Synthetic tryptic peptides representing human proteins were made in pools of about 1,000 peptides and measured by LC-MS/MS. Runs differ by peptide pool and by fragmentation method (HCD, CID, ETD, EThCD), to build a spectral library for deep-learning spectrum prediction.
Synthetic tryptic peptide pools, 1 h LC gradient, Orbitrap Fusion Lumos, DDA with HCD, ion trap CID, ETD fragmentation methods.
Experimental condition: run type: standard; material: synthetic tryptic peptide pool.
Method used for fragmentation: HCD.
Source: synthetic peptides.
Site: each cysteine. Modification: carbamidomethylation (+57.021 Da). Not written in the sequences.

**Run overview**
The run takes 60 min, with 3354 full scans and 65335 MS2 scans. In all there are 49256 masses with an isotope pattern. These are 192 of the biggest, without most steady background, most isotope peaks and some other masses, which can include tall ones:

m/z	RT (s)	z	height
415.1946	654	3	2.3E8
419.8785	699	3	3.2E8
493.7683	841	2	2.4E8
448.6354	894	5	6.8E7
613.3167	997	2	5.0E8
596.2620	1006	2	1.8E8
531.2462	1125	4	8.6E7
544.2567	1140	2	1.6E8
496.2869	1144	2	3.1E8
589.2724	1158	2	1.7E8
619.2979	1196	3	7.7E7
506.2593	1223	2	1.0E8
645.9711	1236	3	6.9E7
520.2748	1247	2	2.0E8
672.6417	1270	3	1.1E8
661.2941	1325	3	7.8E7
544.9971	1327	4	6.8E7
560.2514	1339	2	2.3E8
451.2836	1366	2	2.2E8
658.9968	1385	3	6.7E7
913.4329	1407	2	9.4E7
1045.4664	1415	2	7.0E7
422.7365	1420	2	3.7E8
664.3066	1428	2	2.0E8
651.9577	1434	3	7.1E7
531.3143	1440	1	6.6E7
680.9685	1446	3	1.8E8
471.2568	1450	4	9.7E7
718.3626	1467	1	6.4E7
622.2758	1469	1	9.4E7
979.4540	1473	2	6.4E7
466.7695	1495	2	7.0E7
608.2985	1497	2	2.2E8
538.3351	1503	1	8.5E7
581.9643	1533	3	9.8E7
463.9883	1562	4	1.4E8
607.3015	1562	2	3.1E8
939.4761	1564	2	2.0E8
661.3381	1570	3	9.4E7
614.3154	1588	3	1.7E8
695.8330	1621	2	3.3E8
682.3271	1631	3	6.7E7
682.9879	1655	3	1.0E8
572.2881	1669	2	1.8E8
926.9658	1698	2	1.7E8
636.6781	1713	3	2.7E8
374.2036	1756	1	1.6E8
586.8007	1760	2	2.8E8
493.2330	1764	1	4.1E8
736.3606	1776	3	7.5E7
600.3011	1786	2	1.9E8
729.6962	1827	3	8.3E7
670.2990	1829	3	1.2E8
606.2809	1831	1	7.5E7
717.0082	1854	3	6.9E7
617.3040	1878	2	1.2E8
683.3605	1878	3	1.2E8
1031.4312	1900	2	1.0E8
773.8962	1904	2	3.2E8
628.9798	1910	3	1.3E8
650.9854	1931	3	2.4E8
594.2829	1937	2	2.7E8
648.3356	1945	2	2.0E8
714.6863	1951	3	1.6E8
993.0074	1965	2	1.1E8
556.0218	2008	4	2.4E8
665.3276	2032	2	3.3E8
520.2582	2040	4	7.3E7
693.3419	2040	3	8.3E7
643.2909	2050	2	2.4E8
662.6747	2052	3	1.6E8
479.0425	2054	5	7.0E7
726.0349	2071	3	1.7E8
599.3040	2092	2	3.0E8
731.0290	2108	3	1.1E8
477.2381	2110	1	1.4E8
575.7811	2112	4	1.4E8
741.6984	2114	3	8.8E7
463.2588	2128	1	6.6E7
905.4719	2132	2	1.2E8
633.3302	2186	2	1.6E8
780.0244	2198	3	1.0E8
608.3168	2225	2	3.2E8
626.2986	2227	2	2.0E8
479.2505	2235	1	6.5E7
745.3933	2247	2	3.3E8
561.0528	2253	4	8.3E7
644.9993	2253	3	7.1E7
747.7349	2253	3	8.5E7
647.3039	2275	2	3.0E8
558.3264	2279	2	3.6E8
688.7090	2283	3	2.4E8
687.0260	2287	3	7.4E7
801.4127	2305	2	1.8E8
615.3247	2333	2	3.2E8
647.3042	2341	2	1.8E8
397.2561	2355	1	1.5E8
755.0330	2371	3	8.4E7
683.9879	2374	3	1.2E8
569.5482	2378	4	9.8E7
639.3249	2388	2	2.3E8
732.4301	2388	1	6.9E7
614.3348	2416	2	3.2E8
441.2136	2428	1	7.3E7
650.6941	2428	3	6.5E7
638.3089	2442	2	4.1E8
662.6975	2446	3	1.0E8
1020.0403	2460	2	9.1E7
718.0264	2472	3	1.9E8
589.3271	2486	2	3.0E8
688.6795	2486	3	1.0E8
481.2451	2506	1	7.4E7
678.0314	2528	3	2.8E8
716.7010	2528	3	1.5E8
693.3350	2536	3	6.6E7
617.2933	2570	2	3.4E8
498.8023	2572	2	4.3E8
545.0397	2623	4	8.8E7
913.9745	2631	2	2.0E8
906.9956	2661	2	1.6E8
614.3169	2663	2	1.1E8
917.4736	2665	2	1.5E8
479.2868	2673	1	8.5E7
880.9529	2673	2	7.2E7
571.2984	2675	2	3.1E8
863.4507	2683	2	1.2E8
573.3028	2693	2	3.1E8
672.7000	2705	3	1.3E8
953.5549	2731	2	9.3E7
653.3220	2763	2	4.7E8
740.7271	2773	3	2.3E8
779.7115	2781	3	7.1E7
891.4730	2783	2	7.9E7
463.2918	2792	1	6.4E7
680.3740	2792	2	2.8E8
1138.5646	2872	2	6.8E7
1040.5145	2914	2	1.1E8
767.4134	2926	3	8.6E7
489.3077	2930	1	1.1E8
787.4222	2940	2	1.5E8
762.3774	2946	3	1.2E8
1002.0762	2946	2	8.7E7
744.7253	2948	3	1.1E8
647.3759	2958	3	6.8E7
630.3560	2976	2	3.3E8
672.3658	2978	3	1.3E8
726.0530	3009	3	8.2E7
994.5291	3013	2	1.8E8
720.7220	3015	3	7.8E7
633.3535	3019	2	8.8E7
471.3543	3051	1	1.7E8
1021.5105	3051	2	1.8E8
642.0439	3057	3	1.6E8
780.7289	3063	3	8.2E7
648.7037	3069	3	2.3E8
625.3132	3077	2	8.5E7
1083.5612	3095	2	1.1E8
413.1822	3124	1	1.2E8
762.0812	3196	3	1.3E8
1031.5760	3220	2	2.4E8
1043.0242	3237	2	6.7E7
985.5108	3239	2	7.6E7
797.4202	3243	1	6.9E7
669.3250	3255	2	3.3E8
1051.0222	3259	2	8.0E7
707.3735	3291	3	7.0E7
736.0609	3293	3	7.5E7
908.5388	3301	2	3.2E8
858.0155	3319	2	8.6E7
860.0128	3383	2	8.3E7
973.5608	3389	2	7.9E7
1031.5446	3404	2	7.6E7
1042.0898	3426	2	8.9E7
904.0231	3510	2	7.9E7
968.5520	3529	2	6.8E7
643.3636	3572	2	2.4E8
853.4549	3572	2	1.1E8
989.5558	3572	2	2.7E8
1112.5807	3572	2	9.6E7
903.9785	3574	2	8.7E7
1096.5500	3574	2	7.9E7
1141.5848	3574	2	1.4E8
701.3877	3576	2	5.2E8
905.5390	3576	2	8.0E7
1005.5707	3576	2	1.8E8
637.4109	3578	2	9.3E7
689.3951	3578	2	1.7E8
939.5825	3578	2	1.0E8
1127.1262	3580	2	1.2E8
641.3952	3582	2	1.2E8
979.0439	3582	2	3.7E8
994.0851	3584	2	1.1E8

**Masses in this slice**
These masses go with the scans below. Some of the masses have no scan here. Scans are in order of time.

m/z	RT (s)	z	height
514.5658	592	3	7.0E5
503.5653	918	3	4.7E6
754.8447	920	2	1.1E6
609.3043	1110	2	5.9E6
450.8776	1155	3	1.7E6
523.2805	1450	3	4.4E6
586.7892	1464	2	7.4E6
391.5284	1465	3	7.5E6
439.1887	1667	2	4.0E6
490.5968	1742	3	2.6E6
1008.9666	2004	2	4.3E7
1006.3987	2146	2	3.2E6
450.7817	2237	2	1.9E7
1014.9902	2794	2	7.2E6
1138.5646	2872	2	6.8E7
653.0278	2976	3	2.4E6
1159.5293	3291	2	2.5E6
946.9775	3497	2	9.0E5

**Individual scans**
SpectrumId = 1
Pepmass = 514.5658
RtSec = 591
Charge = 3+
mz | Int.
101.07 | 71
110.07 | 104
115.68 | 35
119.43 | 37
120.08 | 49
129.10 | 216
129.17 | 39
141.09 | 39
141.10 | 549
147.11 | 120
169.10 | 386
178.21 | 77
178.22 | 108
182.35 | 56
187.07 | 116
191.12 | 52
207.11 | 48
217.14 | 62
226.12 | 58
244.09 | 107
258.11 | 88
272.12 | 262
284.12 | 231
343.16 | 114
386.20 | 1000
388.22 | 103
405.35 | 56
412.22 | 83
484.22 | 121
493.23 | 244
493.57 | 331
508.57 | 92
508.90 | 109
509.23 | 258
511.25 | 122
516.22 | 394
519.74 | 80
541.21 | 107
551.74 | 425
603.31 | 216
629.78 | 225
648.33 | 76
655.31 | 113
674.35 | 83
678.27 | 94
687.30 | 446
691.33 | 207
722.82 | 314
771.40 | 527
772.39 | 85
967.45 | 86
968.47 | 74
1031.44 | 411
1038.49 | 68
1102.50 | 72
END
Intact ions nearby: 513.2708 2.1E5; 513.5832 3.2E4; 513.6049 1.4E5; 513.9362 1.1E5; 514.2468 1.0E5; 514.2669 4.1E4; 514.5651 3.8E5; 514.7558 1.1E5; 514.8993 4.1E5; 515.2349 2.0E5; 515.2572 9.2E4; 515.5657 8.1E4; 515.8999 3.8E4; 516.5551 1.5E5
Assignment: PADGVAPQQHSCM[Oxidation]K
Certainty: 0.99
Lower-ranked matches: n/a
Fragment ions: a2 at 141.10, y12^2 at 687.30, y9^2 at 551.74, y8 at 1031.44, y8^2 at 516.22, b2 at 169.10, p-CH4SO^3 13C at 493.57, y13^2 at 722.82, DGV internal at 272.12, p-CH4SO^3 at 493.23, b3 at 284.12, y11^2 at 629.78, y1-H2O at 129.10, b6 at 511.25, y8-CH4SO^2 at 484.22, y1 at 147.11, AD internal at 187.07, ADGV internal at 343.16, y12-CH4SO^2 at 655.31, p-H2O^3 13C at 508.90, ADG internal at 244.09, y4 at 541.21, imm(H) at 110.07, y5 at 678.27, p-H2O^3 at 508.57, y8-CH4SO at 967.45, y9-CH4SO^2 at 519.74, imm(Q) at 101.07, y9-CH4SO at 1038.49, PQ internal at 226.12

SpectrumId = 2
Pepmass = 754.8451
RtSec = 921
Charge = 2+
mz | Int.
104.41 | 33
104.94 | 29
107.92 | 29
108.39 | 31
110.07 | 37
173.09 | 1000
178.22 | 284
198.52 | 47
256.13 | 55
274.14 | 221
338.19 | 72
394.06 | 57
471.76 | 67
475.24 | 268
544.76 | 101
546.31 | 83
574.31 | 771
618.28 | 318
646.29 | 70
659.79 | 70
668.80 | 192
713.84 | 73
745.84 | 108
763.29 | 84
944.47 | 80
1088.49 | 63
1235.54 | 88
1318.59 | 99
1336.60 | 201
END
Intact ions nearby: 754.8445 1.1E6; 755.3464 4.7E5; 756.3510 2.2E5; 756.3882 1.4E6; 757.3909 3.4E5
Assignment: SLHHVPDSASGM[Oxidation]TPG
Certainty: 0.99
Lower-ranked matches: n/a
Fragment ions: y2 at 173.09, b5 at 574.31, b12^2 at 618.28, b4 at 475.24, y3 at 274.14, b13 at 1336.60, b13^2 at 668.80, p-H2O^2 at 745.84, b11^2 at 544.76, b13-H2O at 1318.59, b12 at 1235.54, a5 at 546.31, b9 at 944.47, b3 at 338.19, b13-H2O^2 at 659.79, b11 at 1088.49, y3-H2O at 256.13, imm(H) at 110.07

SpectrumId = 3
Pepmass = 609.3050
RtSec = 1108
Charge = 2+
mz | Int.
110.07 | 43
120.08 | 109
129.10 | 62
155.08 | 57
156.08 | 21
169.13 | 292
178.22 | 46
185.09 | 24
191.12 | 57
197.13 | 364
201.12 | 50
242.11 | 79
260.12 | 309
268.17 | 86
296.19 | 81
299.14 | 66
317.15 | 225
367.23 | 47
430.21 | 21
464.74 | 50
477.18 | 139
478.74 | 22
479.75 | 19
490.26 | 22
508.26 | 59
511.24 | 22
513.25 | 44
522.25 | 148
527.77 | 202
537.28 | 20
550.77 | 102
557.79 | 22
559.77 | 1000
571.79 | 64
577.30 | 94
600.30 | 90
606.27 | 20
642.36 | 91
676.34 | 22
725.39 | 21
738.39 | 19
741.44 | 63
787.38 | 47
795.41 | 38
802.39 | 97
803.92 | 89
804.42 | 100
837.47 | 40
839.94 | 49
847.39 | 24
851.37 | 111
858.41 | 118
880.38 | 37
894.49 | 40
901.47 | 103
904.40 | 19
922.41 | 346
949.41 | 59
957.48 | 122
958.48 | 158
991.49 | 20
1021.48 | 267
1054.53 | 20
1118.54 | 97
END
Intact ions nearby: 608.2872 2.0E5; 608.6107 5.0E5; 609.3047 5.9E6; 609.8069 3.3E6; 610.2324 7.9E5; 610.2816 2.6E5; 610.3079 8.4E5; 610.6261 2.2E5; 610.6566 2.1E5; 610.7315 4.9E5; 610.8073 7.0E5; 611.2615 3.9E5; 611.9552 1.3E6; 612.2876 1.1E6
Assignment: VPVAKM[Oxidation]VCGPSG
Certainty: 0.99
Lower-ranked matches: n/a
Fragment ions: y11^2 at 559.77, b2 at 197.13, y9 at 922.41, y3 at 260.12, a2 at 169.13, y10 at 1021.48, y4 at 317.15, y11-CH4SO^2 at 527.77, b9 at 958.48, y5 at 477.18, y10-CH4SO at 957.48, y9-CH4SO at 858.41, y8 at 851.37, b8 at 901.47, y11-H2O^2 at 550.77, y11 at 1118.54, p-CH4SO^2 at 577.30, b6 at 642.36, p-H2O^2 at 600.30, PVA internal at 268.17, b3 at 296.19, y3-H2O at 242.11, y4-H2O at 299.14, b11^2 at 571.79, b7 at 741.44, GP internal at 155.08, b4 at 367.23, y8-CH4SO at 787.38, b9-CH4SO at 894.49, b8-CH4SO at 837.47, PS internal at 185.09, y10^2 at 511.24, y11-CH4SO at 1054.53, b9^2 at 479.75, y9-H2O at 904.40

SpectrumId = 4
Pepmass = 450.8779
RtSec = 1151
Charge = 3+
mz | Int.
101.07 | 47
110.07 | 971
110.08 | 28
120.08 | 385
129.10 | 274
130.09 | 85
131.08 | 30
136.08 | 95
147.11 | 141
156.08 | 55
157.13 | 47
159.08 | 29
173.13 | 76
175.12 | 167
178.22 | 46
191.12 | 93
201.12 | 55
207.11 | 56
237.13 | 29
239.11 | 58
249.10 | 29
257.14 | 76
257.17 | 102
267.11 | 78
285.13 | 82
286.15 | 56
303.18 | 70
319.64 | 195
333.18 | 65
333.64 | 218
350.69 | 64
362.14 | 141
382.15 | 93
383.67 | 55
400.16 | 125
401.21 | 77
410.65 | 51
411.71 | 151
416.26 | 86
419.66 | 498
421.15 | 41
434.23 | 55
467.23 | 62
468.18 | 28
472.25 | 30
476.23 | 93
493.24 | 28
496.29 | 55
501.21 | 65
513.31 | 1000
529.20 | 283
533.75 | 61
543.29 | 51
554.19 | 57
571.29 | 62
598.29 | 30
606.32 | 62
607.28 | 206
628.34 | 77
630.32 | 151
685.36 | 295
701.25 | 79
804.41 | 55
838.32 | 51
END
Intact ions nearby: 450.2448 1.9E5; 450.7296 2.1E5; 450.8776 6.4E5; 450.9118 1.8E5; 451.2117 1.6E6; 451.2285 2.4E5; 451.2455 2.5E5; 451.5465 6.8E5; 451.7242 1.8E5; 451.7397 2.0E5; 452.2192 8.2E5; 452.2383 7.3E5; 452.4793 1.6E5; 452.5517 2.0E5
Assignment: HFDEHGDPLQR
Certainty: 0.99
Lower-ranked matches: n/a
Fragment ions: y4 at 513.31, imm(H) at 110.07, b7^2 at 419.66, imm(F) at 120.08, y6 at 685.36, b4 at 529.20, b5^2 at 333.64, y10^2 at 607.28, y1 at 175.12, y7^2 at 411.71, b6^2 at 362.14, b3 at 400.16, b3-H2O at 382.15, y8^2 at 476.23, y3 at 416.26, b2 at 285.13, EH internal at 267.11, y5 at 628.34, a2 at 257.14, y2 at 303.18, a4 at 501.21, y8-H2O^2 at 467.23, y9^2 at 533.75, EH-CO internal at 239.11, y2-NH3 at 286.15, y4-NH3 at 496.29, y7-H2O at 804.41, b7-H2O^2 at 410.65, b7 at 838.32, imm(Q) at 101.07, EH-H2O internal at 249.10, b8^2 at 468.18

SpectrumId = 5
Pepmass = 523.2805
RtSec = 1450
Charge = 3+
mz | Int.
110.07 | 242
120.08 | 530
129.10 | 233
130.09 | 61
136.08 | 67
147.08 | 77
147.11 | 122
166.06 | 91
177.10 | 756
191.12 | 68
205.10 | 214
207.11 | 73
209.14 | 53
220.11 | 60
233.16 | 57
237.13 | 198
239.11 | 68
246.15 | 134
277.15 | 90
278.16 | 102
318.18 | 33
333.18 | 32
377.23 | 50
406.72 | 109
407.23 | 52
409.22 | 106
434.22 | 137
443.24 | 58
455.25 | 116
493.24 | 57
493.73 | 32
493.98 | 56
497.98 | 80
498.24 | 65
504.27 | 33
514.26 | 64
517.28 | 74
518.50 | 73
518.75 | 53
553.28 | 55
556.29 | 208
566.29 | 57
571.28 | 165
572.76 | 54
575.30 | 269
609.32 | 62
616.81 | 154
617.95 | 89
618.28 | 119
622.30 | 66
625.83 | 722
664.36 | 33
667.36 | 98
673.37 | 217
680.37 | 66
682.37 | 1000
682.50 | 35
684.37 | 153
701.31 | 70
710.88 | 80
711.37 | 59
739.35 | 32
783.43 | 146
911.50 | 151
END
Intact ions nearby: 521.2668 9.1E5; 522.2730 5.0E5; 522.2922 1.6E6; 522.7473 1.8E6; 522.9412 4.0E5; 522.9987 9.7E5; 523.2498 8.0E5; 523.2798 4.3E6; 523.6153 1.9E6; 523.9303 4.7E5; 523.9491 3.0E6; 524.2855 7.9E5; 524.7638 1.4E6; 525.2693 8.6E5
Assignment: SNLTTHQVIHTGEK at M+3
Certainty: 0.99
Lower-ranked matches: n/a
Fragment ions: y12^2 at 682.37, y11^2 at 625.83, y10^2 at 575.30, imm(H) at 110.07, y1-H2O at 129.10, y12-H2O^2 at 673.37, y5 at 571.28, y6 at 684.37, y8 at 911.50, y7 at 783.43, y4 at 434.22, y1 at 147.11, y12^3 at 455.25, IHTG internal at 409.22, TH internal at 239.11, y1-NH3 at 130.09, b10^2 at 566.29, y5-H2O at 553.28, y3 at 333.18

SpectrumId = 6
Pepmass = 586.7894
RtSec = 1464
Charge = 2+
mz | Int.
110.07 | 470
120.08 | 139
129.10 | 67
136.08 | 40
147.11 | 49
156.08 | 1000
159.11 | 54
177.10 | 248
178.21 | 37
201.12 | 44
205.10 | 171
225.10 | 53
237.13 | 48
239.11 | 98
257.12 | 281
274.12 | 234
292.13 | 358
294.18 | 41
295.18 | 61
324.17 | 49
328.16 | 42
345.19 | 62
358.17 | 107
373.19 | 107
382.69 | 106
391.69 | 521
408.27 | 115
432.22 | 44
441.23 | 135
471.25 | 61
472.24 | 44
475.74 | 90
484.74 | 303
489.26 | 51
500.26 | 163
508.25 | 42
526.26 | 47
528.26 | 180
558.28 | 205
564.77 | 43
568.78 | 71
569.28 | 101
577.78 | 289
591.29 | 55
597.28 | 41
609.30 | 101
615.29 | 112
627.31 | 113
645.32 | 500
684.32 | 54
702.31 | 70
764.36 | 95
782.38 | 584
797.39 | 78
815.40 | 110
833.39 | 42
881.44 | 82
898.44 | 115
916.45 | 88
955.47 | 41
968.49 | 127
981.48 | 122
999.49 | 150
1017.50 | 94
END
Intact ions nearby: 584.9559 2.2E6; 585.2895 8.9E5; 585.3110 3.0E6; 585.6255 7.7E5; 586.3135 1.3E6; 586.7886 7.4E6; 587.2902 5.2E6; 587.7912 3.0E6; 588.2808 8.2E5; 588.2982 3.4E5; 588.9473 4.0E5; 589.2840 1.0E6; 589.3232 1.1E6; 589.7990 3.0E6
Assignment: GFSVHSSLTTH
Certainty: 0.99
Lower-ranked matches: n/a
Fragment ions: y1 at 156.08, y7 at 782.38, y7^2 at 391.69, y6 at 645.32, imm(H) at 110.07, b3 at 292.13, y9^2 at 484.74, p-H2O^2 at 577.78, y2 at 257.12, a2 at 177.10, b3-H2O at 274.12, y5 at 558.28, b5 at 528.26, b2 at 205.10, a5 at 500.26, b10-H2O at 999.49, imm(F) at 120.08, y8^2 at 441.23, y9 at 968.49, b9-H2O at 898.44, y6-H2O at 627.31, b6 at 615.29, b8 at 815.40, y3 at 358.17, b4-H2O at 373.19, y7-H2O^2 at 382.69, y2-H2O at 239.11, y7-H2O at 764.36, b10 at 1017.50, y9-H2O^2 at 475.74, b9 at 916.45, y8 at 881.44, b8-H2O at 797.39, b7 at 702.31, y4 at 471.25, b7-H2O at 684.32, HS internal at 225.10, SVH internal at 324.17, VH internal at 237.13, y8-H2O^2 at 432.22, SL internal at 201.12, b6-H2O at 597.28

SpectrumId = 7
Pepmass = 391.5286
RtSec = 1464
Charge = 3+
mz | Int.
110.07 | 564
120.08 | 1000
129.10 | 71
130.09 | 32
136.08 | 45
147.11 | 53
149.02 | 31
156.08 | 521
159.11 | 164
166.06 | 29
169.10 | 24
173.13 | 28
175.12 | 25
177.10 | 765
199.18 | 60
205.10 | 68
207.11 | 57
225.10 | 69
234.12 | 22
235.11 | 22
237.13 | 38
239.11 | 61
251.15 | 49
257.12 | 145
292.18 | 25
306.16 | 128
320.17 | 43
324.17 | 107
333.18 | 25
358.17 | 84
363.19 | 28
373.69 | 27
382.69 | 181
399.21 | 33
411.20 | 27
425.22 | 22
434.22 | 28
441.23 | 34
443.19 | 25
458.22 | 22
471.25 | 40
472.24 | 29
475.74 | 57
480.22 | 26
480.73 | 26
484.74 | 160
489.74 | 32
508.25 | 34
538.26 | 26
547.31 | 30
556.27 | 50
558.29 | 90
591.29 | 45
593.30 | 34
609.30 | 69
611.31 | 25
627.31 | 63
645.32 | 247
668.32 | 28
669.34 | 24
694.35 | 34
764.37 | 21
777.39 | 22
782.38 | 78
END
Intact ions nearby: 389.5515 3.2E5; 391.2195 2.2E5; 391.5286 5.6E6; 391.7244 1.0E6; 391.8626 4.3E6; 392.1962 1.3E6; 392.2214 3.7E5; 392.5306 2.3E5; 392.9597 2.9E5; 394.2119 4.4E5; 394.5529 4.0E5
Same neutral mass as scan 6, in a different charge state and at about the same time. Recurring here: that scan's y2, y3, y4, y5, y6, y7, y8^2 and y9^2.
Assignment: GFSVHSSLTTH
Certainty: 0.99
Lower-ranked matches: n/a
Fragment ions: imm(F) at 120.08, a2 at 177.10, imm(H) at 110.07, y1 at 156.08, y6 at 645.32, y7-H2O^2 at 382.69, y9^2 at 484.74, y2 at 257.12, SVH-H2O internal at 306.16, SVH internal at 324.17, y5 at 558.29, y3 at 358.17, y7 at 782.38, HS internal at 225.10, b2 at 205.10, y6-H2O at 627.31, y2-H2O at 239.11, y9-H2O^2 at 475.74, FS-CO internal at 207.11, y4 at 471.25, VH internal at 237.13, y8^2 at 441.23, SVHS internal at 411.20, HSSL internal at 425.22, FS internal at 235.11, y7-H2O at 764.37

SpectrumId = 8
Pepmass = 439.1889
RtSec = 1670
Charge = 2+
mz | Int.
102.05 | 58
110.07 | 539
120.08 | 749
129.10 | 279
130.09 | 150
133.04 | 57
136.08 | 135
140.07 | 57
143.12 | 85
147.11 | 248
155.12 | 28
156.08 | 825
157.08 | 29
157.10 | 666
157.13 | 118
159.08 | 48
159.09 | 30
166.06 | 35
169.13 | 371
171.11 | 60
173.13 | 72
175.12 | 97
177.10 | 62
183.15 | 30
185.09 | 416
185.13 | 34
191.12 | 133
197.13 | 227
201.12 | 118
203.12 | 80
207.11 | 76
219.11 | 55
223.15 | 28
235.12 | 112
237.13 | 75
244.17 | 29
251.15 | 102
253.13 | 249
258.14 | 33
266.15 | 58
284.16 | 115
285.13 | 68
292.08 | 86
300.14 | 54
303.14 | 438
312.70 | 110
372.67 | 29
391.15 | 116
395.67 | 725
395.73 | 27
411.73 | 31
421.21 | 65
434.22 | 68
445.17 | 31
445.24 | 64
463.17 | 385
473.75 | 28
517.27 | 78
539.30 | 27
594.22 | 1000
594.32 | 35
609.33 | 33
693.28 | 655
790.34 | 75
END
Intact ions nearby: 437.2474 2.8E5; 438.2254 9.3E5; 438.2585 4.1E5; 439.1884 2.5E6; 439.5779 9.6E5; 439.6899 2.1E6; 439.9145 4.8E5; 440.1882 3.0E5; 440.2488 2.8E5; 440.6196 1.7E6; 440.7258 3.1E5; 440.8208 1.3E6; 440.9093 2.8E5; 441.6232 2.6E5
Assignment: SPVMCFH
Certainty: 0.99
Lower-ranked matches: n/a
Fragment ions: y4 at 594.22, y1 at 156.08, imm(F) at 120.08, y6^2 at 395.67, a2 at 157.10, y5 at 693.28, imm(H) at 110.07, y2 at 303.14, b2 at 185.09, y3 at 463.17, PV-CO internal at 169.13, PV internal at 197.13, VMC internal at 391.15, b3 at 284.16, MC internal at 292.08, y6 at 790.34, y2-H2O at 285.13, b3-H2O at 266.15, imm(C(cam)) at 133.04, y3-H2O at 445.17, y1 13C at 157.08

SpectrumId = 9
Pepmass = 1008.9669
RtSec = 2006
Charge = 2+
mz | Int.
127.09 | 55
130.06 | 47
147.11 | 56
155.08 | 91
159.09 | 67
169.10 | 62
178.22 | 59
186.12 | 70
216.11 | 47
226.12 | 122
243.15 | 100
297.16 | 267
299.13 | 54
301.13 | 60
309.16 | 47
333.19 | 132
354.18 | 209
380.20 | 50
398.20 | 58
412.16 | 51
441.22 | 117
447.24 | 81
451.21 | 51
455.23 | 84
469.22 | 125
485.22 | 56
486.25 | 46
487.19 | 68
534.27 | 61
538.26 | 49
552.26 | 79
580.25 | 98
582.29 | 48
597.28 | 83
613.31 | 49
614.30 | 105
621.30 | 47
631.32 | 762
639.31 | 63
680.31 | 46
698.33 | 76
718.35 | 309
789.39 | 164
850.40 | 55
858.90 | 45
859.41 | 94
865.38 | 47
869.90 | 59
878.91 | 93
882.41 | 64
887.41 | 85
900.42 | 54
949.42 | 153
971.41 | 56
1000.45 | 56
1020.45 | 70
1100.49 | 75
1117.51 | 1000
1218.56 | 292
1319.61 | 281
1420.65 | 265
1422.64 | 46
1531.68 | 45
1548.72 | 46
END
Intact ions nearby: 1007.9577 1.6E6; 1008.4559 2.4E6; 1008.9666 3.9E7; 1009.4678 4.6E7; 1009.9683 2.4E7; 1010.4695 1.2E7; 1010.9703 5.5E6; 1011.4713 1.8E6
Assignment: GWGPAQTTTPACASPSNWK
Certainty: 0.99
Lower-ranked matches: n/a
Fragment ions: y10 at 1117.51, y5 at 631.32, y6 at 718.35, y11 at 1218.56, y12 at 1319.61, PAQ internal at 297.16, y13 at 1420.65, GPAQ internal at 354.18, y7 at 789.39, y8 at 949.42, y2 at 333.19, b5 at 469.22, GPA internal at 226.12, a5 at 441.22, y5-NH3 at 614.30, b6-NH3 at 580.25, y17-NH3^2 at 878.91, GP internal at 155.08, y17^2 at 887.41, b6 at 597.28, y3 at 447.24, b7 at 698.33, y10-NH3 at 1100.49, y9 at 1020.45, PACAS internal at 487.19, imm(W) at 159.09, b9-H2O at 882.41, PA internal at 169.10, y4 at 534.27, b3 at 301.13, PAQT internal at 398.20, PSNW internal at 485.22, y1 at 147.11, p-NH3^2 at 1000.45, y16-NH3^2 at 850.40, GP-CO internal at 127.09, PSN internal at 299.13, b9 at 900.42, b5-H2O at 451.21, y5-H2O at 613.31, a2 at 216.11, b7-H2O at 680.31, y14 at 1548.72, y14-NH3 at 1531.68, y16^2 at 858.90

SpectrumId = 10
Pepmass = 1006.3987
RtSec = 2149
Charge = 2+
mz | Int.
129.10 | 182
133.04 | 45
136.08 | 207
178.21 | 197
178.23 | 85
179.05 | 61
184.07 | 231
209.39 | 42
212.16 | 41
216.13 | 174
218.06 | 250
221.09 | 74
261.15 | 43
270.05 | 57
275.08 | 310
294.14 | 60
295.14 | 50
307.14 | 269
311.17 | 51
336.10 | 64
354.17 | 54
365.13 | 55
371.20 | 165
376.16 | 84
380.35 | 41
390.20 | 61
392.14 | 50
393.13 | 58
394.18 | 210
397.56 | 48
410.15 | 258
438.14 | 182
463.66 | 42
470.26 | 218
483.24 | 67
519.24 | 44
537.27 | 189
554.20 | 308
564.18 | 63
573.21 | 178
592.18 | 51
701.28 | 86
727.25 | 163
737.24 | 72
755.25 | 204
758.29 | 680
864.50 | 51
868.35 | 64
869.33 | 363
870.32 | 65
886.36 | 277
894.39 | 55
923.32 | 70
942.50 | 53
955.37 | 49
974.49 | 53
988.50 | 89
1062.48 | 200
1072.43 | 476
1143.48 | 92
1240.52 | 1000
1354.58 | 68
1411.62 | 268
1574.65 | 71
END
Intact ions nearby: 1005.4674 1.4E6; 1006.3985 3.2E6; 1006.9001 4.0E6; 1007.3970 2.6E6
Assignment: GCGYYGNPAWQGFCSKC
Certainty: 0.99
Lower-ranked matches: n/a
Fragment ions: y10 at 1240.52, y6 at 758.29, y8 at 1072.43, b8 at 869.33, b3 at 275.08, y4 at 554.20, y7 at 886.36, y2 at 307.14, y12 at 1411.62, a4 at 410.15, b2 at 218.06, y3 at 394.18, imm(Y) at 136.08, b7-NH3 at 755.25, b4 at 438.14, SK internal at 216.13, y9 at 1143.48, y5 at 701.28, y3-H2O at 376.16, GY internal at 221.09, y13 at 1574.65, b9-NH3 at 923.32, y11 at 1354.58, PAWQ internal at 483.24, b8 13C at 870.32, y7-H2O at 868.35, y1 at 179.05, GFC internal at 365.13, imm(C(cam)) at 133.04, WQGF internal at 519.24

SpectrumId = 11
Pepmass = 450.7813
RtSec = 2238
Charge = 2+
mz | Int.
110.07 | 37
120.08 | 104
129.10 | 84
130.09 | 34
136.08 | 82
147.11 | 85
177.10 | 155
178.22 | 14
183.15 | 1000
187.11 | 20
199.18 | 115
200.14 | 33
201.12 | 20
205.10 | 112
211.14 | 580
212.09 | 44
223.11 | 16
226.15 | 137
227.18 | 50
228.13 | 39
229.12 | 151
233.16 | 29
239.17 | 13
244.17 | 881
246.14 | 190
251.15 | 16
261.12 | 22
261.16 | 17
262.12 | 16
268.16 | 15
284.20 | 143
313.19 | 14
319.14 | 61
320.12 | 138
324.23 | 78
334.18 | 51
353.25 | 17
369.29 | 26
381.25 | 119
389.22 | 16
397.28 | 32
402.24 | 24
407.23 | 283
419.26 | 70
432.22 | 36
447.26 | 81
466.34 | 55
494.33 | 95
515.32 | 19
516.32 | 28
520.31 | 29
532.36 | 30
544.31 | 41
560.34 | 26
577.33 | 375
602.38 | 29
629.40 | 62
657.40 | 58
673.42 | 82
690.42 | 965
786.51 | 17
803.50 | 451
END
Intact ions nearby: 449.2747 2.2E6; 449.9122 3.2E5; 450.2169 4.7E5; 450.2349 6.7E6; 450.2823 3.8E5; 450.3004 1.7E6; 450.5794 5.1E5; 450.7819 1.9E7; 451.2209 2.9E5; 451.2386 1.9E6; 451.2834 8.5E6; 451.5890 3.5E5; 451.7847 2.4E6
Assignment: PLLGIYPK
Certainty: 0.99
Lower-ranked matches: n/a
Fragment ions: a2 at 183.15, y6 at 690.42, y2 at 244.17, b2 at 211.14, y7 at 803.50, y5 at 577.33, y3 at 407.23, LLG internal at 284.20, y2-H2O at 226.15, b4 at 381.25, LL-CO internal at 199.18, b5 at 494.33, y1 at 147.11, y1-H2O at 129.10, imm(Y) at 136.08, LGIY internal at 447.26, b3 at 324.23, a6 at 629.40, b6 at 657.40, a5 at 466.34, GIY internal at 334.18, LL internal at 227.18, y1-NH3 at 130.09, LLGI internal at 397.28, y4 at 520.31, YP internal at 261.12, a4 at 353.25, y3-H2O at 389.22

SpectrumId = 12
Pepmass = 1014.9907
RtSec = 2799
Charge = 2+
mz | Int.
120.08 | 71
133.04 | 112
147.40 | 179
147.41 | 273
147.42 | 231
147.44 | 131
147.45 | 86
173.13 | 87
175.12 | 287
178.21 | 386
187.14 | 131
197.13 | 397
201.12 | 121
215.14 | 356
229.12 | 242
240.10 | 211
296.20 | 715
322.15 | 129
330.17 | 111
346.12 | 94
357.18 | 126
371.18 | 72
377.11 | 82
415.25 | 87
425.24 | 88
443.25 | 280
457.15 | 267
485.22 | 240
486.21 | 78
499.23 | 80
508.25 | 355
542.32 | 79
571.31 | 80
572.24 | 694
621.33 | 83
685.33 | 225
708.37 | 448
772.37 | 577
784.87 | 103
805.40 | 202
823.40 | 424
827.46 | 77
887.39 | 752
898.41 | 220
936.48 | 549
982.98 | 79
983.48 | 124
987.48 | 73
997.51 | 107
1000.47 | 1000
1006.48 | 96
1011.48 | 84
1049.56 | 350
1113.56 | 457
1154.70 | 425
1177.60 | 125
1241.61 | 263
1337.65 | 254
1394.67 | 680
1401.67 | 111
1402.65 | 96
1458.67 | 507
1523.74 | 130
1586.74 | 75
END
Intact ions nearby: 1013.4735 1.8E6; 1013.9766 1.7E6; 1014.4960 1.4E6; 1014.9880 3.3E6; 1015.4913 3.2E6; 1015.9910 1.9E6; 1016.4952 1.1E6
Assignment: LTVEQGCQILDSLSYM[Oxidation]R
Certainty: 0.99
Lower-ranked matches: n/a
Fragment ions: y8 at 1000.47, y7 at 887.39, b3-H2O at 296.20, y4 at 572.24, y12-CH4SO at 1394.67, y6 at 772.37, y8-CH4SO at 936.48, y12 at 1458.67, y9 at 1113.56, y6-CH4SO at 708.37, y7-CH4SO at 823.40, b2-H2O at 197.13, b2 at 215.14, y4-CH4SO at 508.25, y9-CH4SO at 1049.56, y1 at 175.12, b4 at 443.25, y10 at 1241.61, y11-CH4SO at 1337.65, VE internal at 229.12, y3 at 485.22, y5 at 685.33, b8-H2O at 898.41, a2 at 187.14, y2 at 322.15, VEQ internal at 357.18, p-CH4SO^2 13C at 983.48, TV internal at 201.12, imm(C(cam)) at 133.04, y11 at 1401.67, TVE internal at 330.17, y13-H2O^2 at 784.87, y11 13C at 1402.65, p-NH3^2 at 1006.48, QGC internal at 346.12, b4-H2O at 425.24, TV-CO internal at 173.13, a4 at 415.25, b9-H2O at 1011.48, y10^2 at 621.33, b5 at 571.31, p-CH4SO^2 at 982.98, y13 at 1586.74

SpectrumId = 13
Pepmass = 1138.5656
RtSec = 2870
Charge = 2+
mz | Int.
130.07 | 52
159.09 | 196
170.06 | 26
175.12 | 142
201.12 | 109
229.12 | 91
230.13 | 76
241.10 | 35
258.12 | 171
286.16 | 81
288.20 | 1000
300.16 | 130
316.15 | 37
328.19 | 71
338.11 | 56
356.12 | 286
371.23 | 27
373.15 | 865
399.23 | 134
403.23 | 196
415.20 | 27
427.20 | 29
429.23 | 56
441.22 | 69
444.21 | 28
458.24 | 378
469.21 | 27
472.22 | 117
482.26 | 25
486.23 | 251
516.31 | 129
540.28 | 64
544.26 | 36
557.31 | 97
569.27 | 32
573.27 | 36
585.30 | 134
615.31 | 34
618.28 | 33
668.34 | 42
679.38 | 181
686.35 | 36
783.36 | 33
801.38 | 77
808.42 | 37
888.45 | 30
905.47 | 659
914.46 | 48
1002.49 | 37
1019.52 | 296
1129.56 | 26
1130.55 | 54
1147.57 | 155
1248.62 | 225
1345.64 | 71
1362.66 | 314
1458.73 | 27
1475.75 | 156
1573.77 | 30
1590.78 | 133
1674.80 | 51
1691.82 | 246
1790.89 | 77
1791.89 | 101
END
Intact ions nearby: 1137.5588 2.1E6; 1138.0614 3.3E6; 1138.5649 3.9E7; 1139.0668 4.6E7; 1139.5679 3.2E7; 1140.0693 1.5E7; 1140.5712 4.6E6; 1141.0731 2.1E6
Assignment: WADIVTDLNTQNPEYLDIR
Certainty: 0.99
Lower-ranked matches: n/a
Fragment ions: y2 at 288.20, b3 at 373.15, y7 at 905.47, a4 at 458.24, y11 at 1362.66, y8 at 1019.52, b4 at 486.23, y14 at 1691.82, y10 at 1248.62, y3 at 403.23, imm(W) at 159.09, y5 at 679.38, b2 at 258.12, y12 at 1475.75, y9 at 1147.57, y1 at 175.12, ADIV internal at 399.23, b5 at 585.30, y13 at 1590.78, ADI internal at 300.16, y4 at 516.31, VT internal at 201.12, y15 13C at 1791.89, a5 at 557.31, DI internal at 229.12, y15 at 1790.89, b7 at 801.38, a2 at 230.13, DIV internal at 328.19, y11-NH3 at 1345.64, TQNP internal at 441.22, DIVT internal at 429.23, y9-NH3 at 1130.55, y14-NH3 at 1674.80, b8 at 914.46, b6-H2O at 668.34, VTD internal at 316.15, y6 at 808.42, y8-NH3 at 1002.49, b6 at 686.35, b7-H2O at 783.36, PEYLD internal at 618.28, y7-NH3 at 888.45, TDLN internal at 444.21, y12-NH3 at 1458.73, QNPE internal at 469.21

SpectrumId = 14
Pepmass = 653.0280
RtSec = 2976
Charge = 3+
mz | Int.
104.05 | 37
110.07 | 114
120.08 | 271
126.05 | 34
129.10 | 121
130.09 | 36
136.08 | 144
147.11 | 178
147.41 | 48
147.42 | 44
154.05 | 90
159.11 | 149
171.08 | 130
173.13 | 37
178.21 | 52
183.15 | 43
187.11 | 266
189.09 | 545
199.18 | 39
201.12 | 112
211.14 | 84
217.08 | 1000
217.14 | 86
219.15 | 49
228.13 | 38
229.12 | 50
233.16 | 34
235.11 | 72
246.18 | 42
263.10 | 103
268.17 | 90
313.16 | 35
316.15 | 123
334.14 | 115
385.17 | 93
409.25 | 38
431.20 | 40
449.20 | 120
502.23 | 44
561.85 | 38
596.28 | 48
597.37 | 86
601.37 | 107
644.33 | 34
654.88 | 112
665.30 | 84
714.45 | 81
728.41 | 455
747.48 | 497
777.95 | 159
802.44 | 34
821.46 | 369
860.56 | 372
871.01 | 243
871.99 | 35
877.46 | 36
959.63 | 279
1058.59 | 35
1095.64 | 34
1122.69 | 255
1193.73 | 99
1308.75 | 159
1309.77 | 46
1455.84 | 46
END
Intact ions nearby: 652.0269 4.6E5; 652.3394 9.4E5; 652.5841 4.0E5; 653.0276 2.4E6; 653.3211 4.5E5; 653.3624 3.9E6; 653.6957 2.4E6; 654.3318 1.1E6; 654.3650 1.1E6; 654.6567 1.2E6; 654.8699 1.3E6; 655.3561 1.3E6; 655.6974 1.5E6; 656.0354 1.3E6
Assignment: SEVSVFDAYVLPKLYVK
Certainty: 0.99
Lower-ranked matches: n/a
Fragment ions: b2 at 217.08, a2 at 189.09, y6 at 747.48, y12^2 at 728.41, y7 at 860.56, y14^2 at 821.46, y8 at 959.63, imm(F) at 120.08, VS internal at 187.11, y9 at 1122.69, y15^2 at 871.01, y1 at 147.11, y11 at 1308.75, y13^2 at 777.95, VS-CO internal at 159.11, imm(Y) at 136.08, b3 at 316.15, y1-H2O at 129.10, SVFD internal at 449.20, FDA internal at 334.14, EV-CO internal at 201.12, y11^2 at 654.88, PKLYV internal at 601.37, FD internal at 263.10, y10 at 1193.73, b4-H2O at 385.17, y10^2 at 597.37, LP internal at 211.14, AY internal at 235.11, EV internal at 229.12, y12 at 1455.84, LP-CO internal at 183.15, y2 at 246.18, y3 at 409.25, y9^2 at 561.85, y1-NH3 at 130.09

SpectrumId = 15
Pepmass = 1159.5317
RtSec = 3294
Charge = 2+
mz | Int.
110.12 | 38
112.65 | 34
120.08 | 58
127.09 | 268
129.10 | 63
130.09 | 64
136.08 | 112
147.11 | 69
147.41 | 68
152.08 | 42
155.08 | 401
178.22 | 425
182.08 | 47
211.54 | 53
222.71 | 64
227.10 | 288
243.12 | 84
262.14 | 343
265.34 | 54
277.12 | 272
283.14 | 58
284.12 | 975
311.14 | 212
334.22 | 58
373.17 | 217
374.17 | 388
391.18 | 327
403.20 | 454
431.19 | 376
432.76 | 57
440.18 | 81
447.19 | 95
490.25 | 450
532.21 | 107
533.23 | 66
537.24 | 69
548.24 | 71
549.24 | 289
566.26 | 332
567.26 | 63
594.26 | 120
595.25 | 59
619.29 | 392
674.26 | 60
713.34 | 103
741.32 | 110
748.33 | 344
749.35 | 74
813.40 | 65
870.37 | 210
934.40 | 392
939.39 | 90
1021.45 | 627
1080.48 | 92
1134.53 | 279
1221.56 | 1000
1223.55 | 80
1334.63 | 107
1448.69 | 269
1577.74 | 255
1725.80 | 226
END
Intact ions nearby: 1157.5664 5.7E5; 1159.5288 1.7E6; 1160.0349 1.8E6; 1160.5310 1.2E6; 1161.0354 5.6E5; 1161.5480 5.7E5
Assignment: GPEFYFENISLSWEEVEDK
Certainty: 0.99
Lower-ranked matches: n/a
Fragment ions: y10 at 1221.56, b3 at 284.12, y8 at 1021.45, a4 at 403.20, y4 at 490.25, b2 at 155.08, y7 at 934.40, y5 at 619.29, PEF internal at 374.17, b4 at 431.19, y6 at 748.33, y2 at 262.14, a5 at 566.26, y3 at 391.18, PE internal at 227.10, y9 at 1134.53, EF internal at 277.12, y12 at 1448.69, a2 at 127.09, y13 at 1577.74, y3-H2O at 373.17, FY internal at 311.14, b7 at 870.37, b5 at 594.26, imm(Y) at 136.08, b6 at 741.32, y11 at 1334.63, SWEE internal at 532.21, a6 at 713.34, b9-NH3 at 1080.48, EFY internal at 440.18, PEFY internal at 537.24, y1 at 147.11, y1-NH3 at 130.09, y1-H2O at 129.10, a5 13C at 567.26, FY-CO internal at 283.14, imm(F) at 120.08

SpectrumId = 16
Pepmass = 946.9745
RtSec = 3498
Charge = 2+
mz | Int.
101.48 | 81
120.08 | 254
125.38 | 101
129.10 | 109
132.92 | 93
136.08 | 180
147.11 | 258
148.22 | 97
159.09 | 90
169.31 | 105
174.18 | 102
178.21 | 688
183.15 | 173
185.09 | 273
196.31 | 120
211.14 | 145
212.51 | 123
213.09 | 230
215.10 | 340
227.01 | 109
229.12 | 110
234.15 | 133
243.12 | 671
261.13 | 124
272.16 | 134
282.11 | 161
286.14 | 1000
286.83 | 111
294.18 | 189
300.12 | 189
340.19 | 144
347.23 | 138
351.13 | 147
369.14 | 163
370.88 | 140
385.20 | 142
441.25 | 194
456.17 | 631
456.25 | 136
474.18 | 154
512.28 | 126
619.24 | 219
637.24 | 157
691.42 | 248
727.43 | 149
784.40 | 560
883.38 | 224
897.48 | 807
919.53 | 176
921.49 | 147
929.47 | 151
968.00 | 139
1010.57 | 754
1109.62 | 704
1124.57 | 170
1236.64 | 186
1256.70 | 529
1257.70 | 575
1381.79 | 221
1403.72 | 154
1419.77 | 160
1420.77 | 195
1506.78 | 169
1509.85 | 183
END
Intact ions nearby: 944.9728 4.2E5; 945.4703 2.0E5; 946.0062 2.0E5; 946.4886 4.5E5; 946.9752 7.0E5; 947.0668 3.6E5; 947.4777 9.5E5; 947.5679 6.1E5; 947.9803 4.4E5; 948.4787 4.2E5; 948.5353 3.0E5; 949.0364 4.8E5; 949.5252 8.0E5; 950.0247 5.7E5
Assignment: DPSSSYFVILNSAAFFK
Certainty: 0.99
Lower-ranked matches: n/a
Fragment ions: y8 at 897.48, y9 at 1010.57, b5-H2O at 456.17, y11 13C at 1257.70, y7 at 784.40, y11 at 1256.70, a2 at 185.09, y1 at 147.11, imm(F) at 120.08, b2 at 213.09, b8 at 883.38, b6-H2O at 619.24, y12 13C at 1420.77, y3 at 441.25, b3 at 300.12, y2 at 294.18, imm(Y) at 136.08, b4-H2O at 369.14, b3-H2O at 282.11, y12 at 1419.77, b6 at 637.24, b5 at 474.18, y4 at 512.28, y1-H2O at 129.10

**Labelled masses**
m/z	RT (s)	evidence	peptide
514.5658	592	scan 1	PADGVAPQQHSCM[Oxidation]K
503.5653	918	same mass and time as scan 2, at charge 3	SLHHVPDSASGM[Oxidation]TPG
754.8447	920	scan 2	SLHHVPDSASGM[Oxidation]TPG
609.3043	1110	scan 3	VPVAKM[Oxidation]VCGPSG
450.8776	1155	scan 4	HFDEHGDPLQR
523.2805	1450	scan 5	SNLTTHQVIHTGEK at M+3
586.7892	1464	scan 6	GFSVHSSLTTH
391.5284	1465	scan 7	GFSVHSSLTTH
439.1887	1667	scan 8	SPVMCFH
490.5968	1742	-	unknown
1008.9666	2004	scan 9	GWGPAQTTTPACASPSNWK
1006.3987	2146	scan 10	GCGYYGNPAWQGFCSKC
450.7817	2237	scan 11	PLLGIYPK
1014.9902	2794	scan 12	LTVEQGCQILDSLSYM[Oxidation]R
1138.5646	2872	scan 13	WADIVTDLNTQNPEYLDIR
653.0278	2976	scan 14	SEVSVFDAYVLPKLYVK
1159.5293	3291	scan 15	GPEFYFENISLSWEEVEDK
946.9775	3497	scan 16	DPSSSYFVILNSAAFFK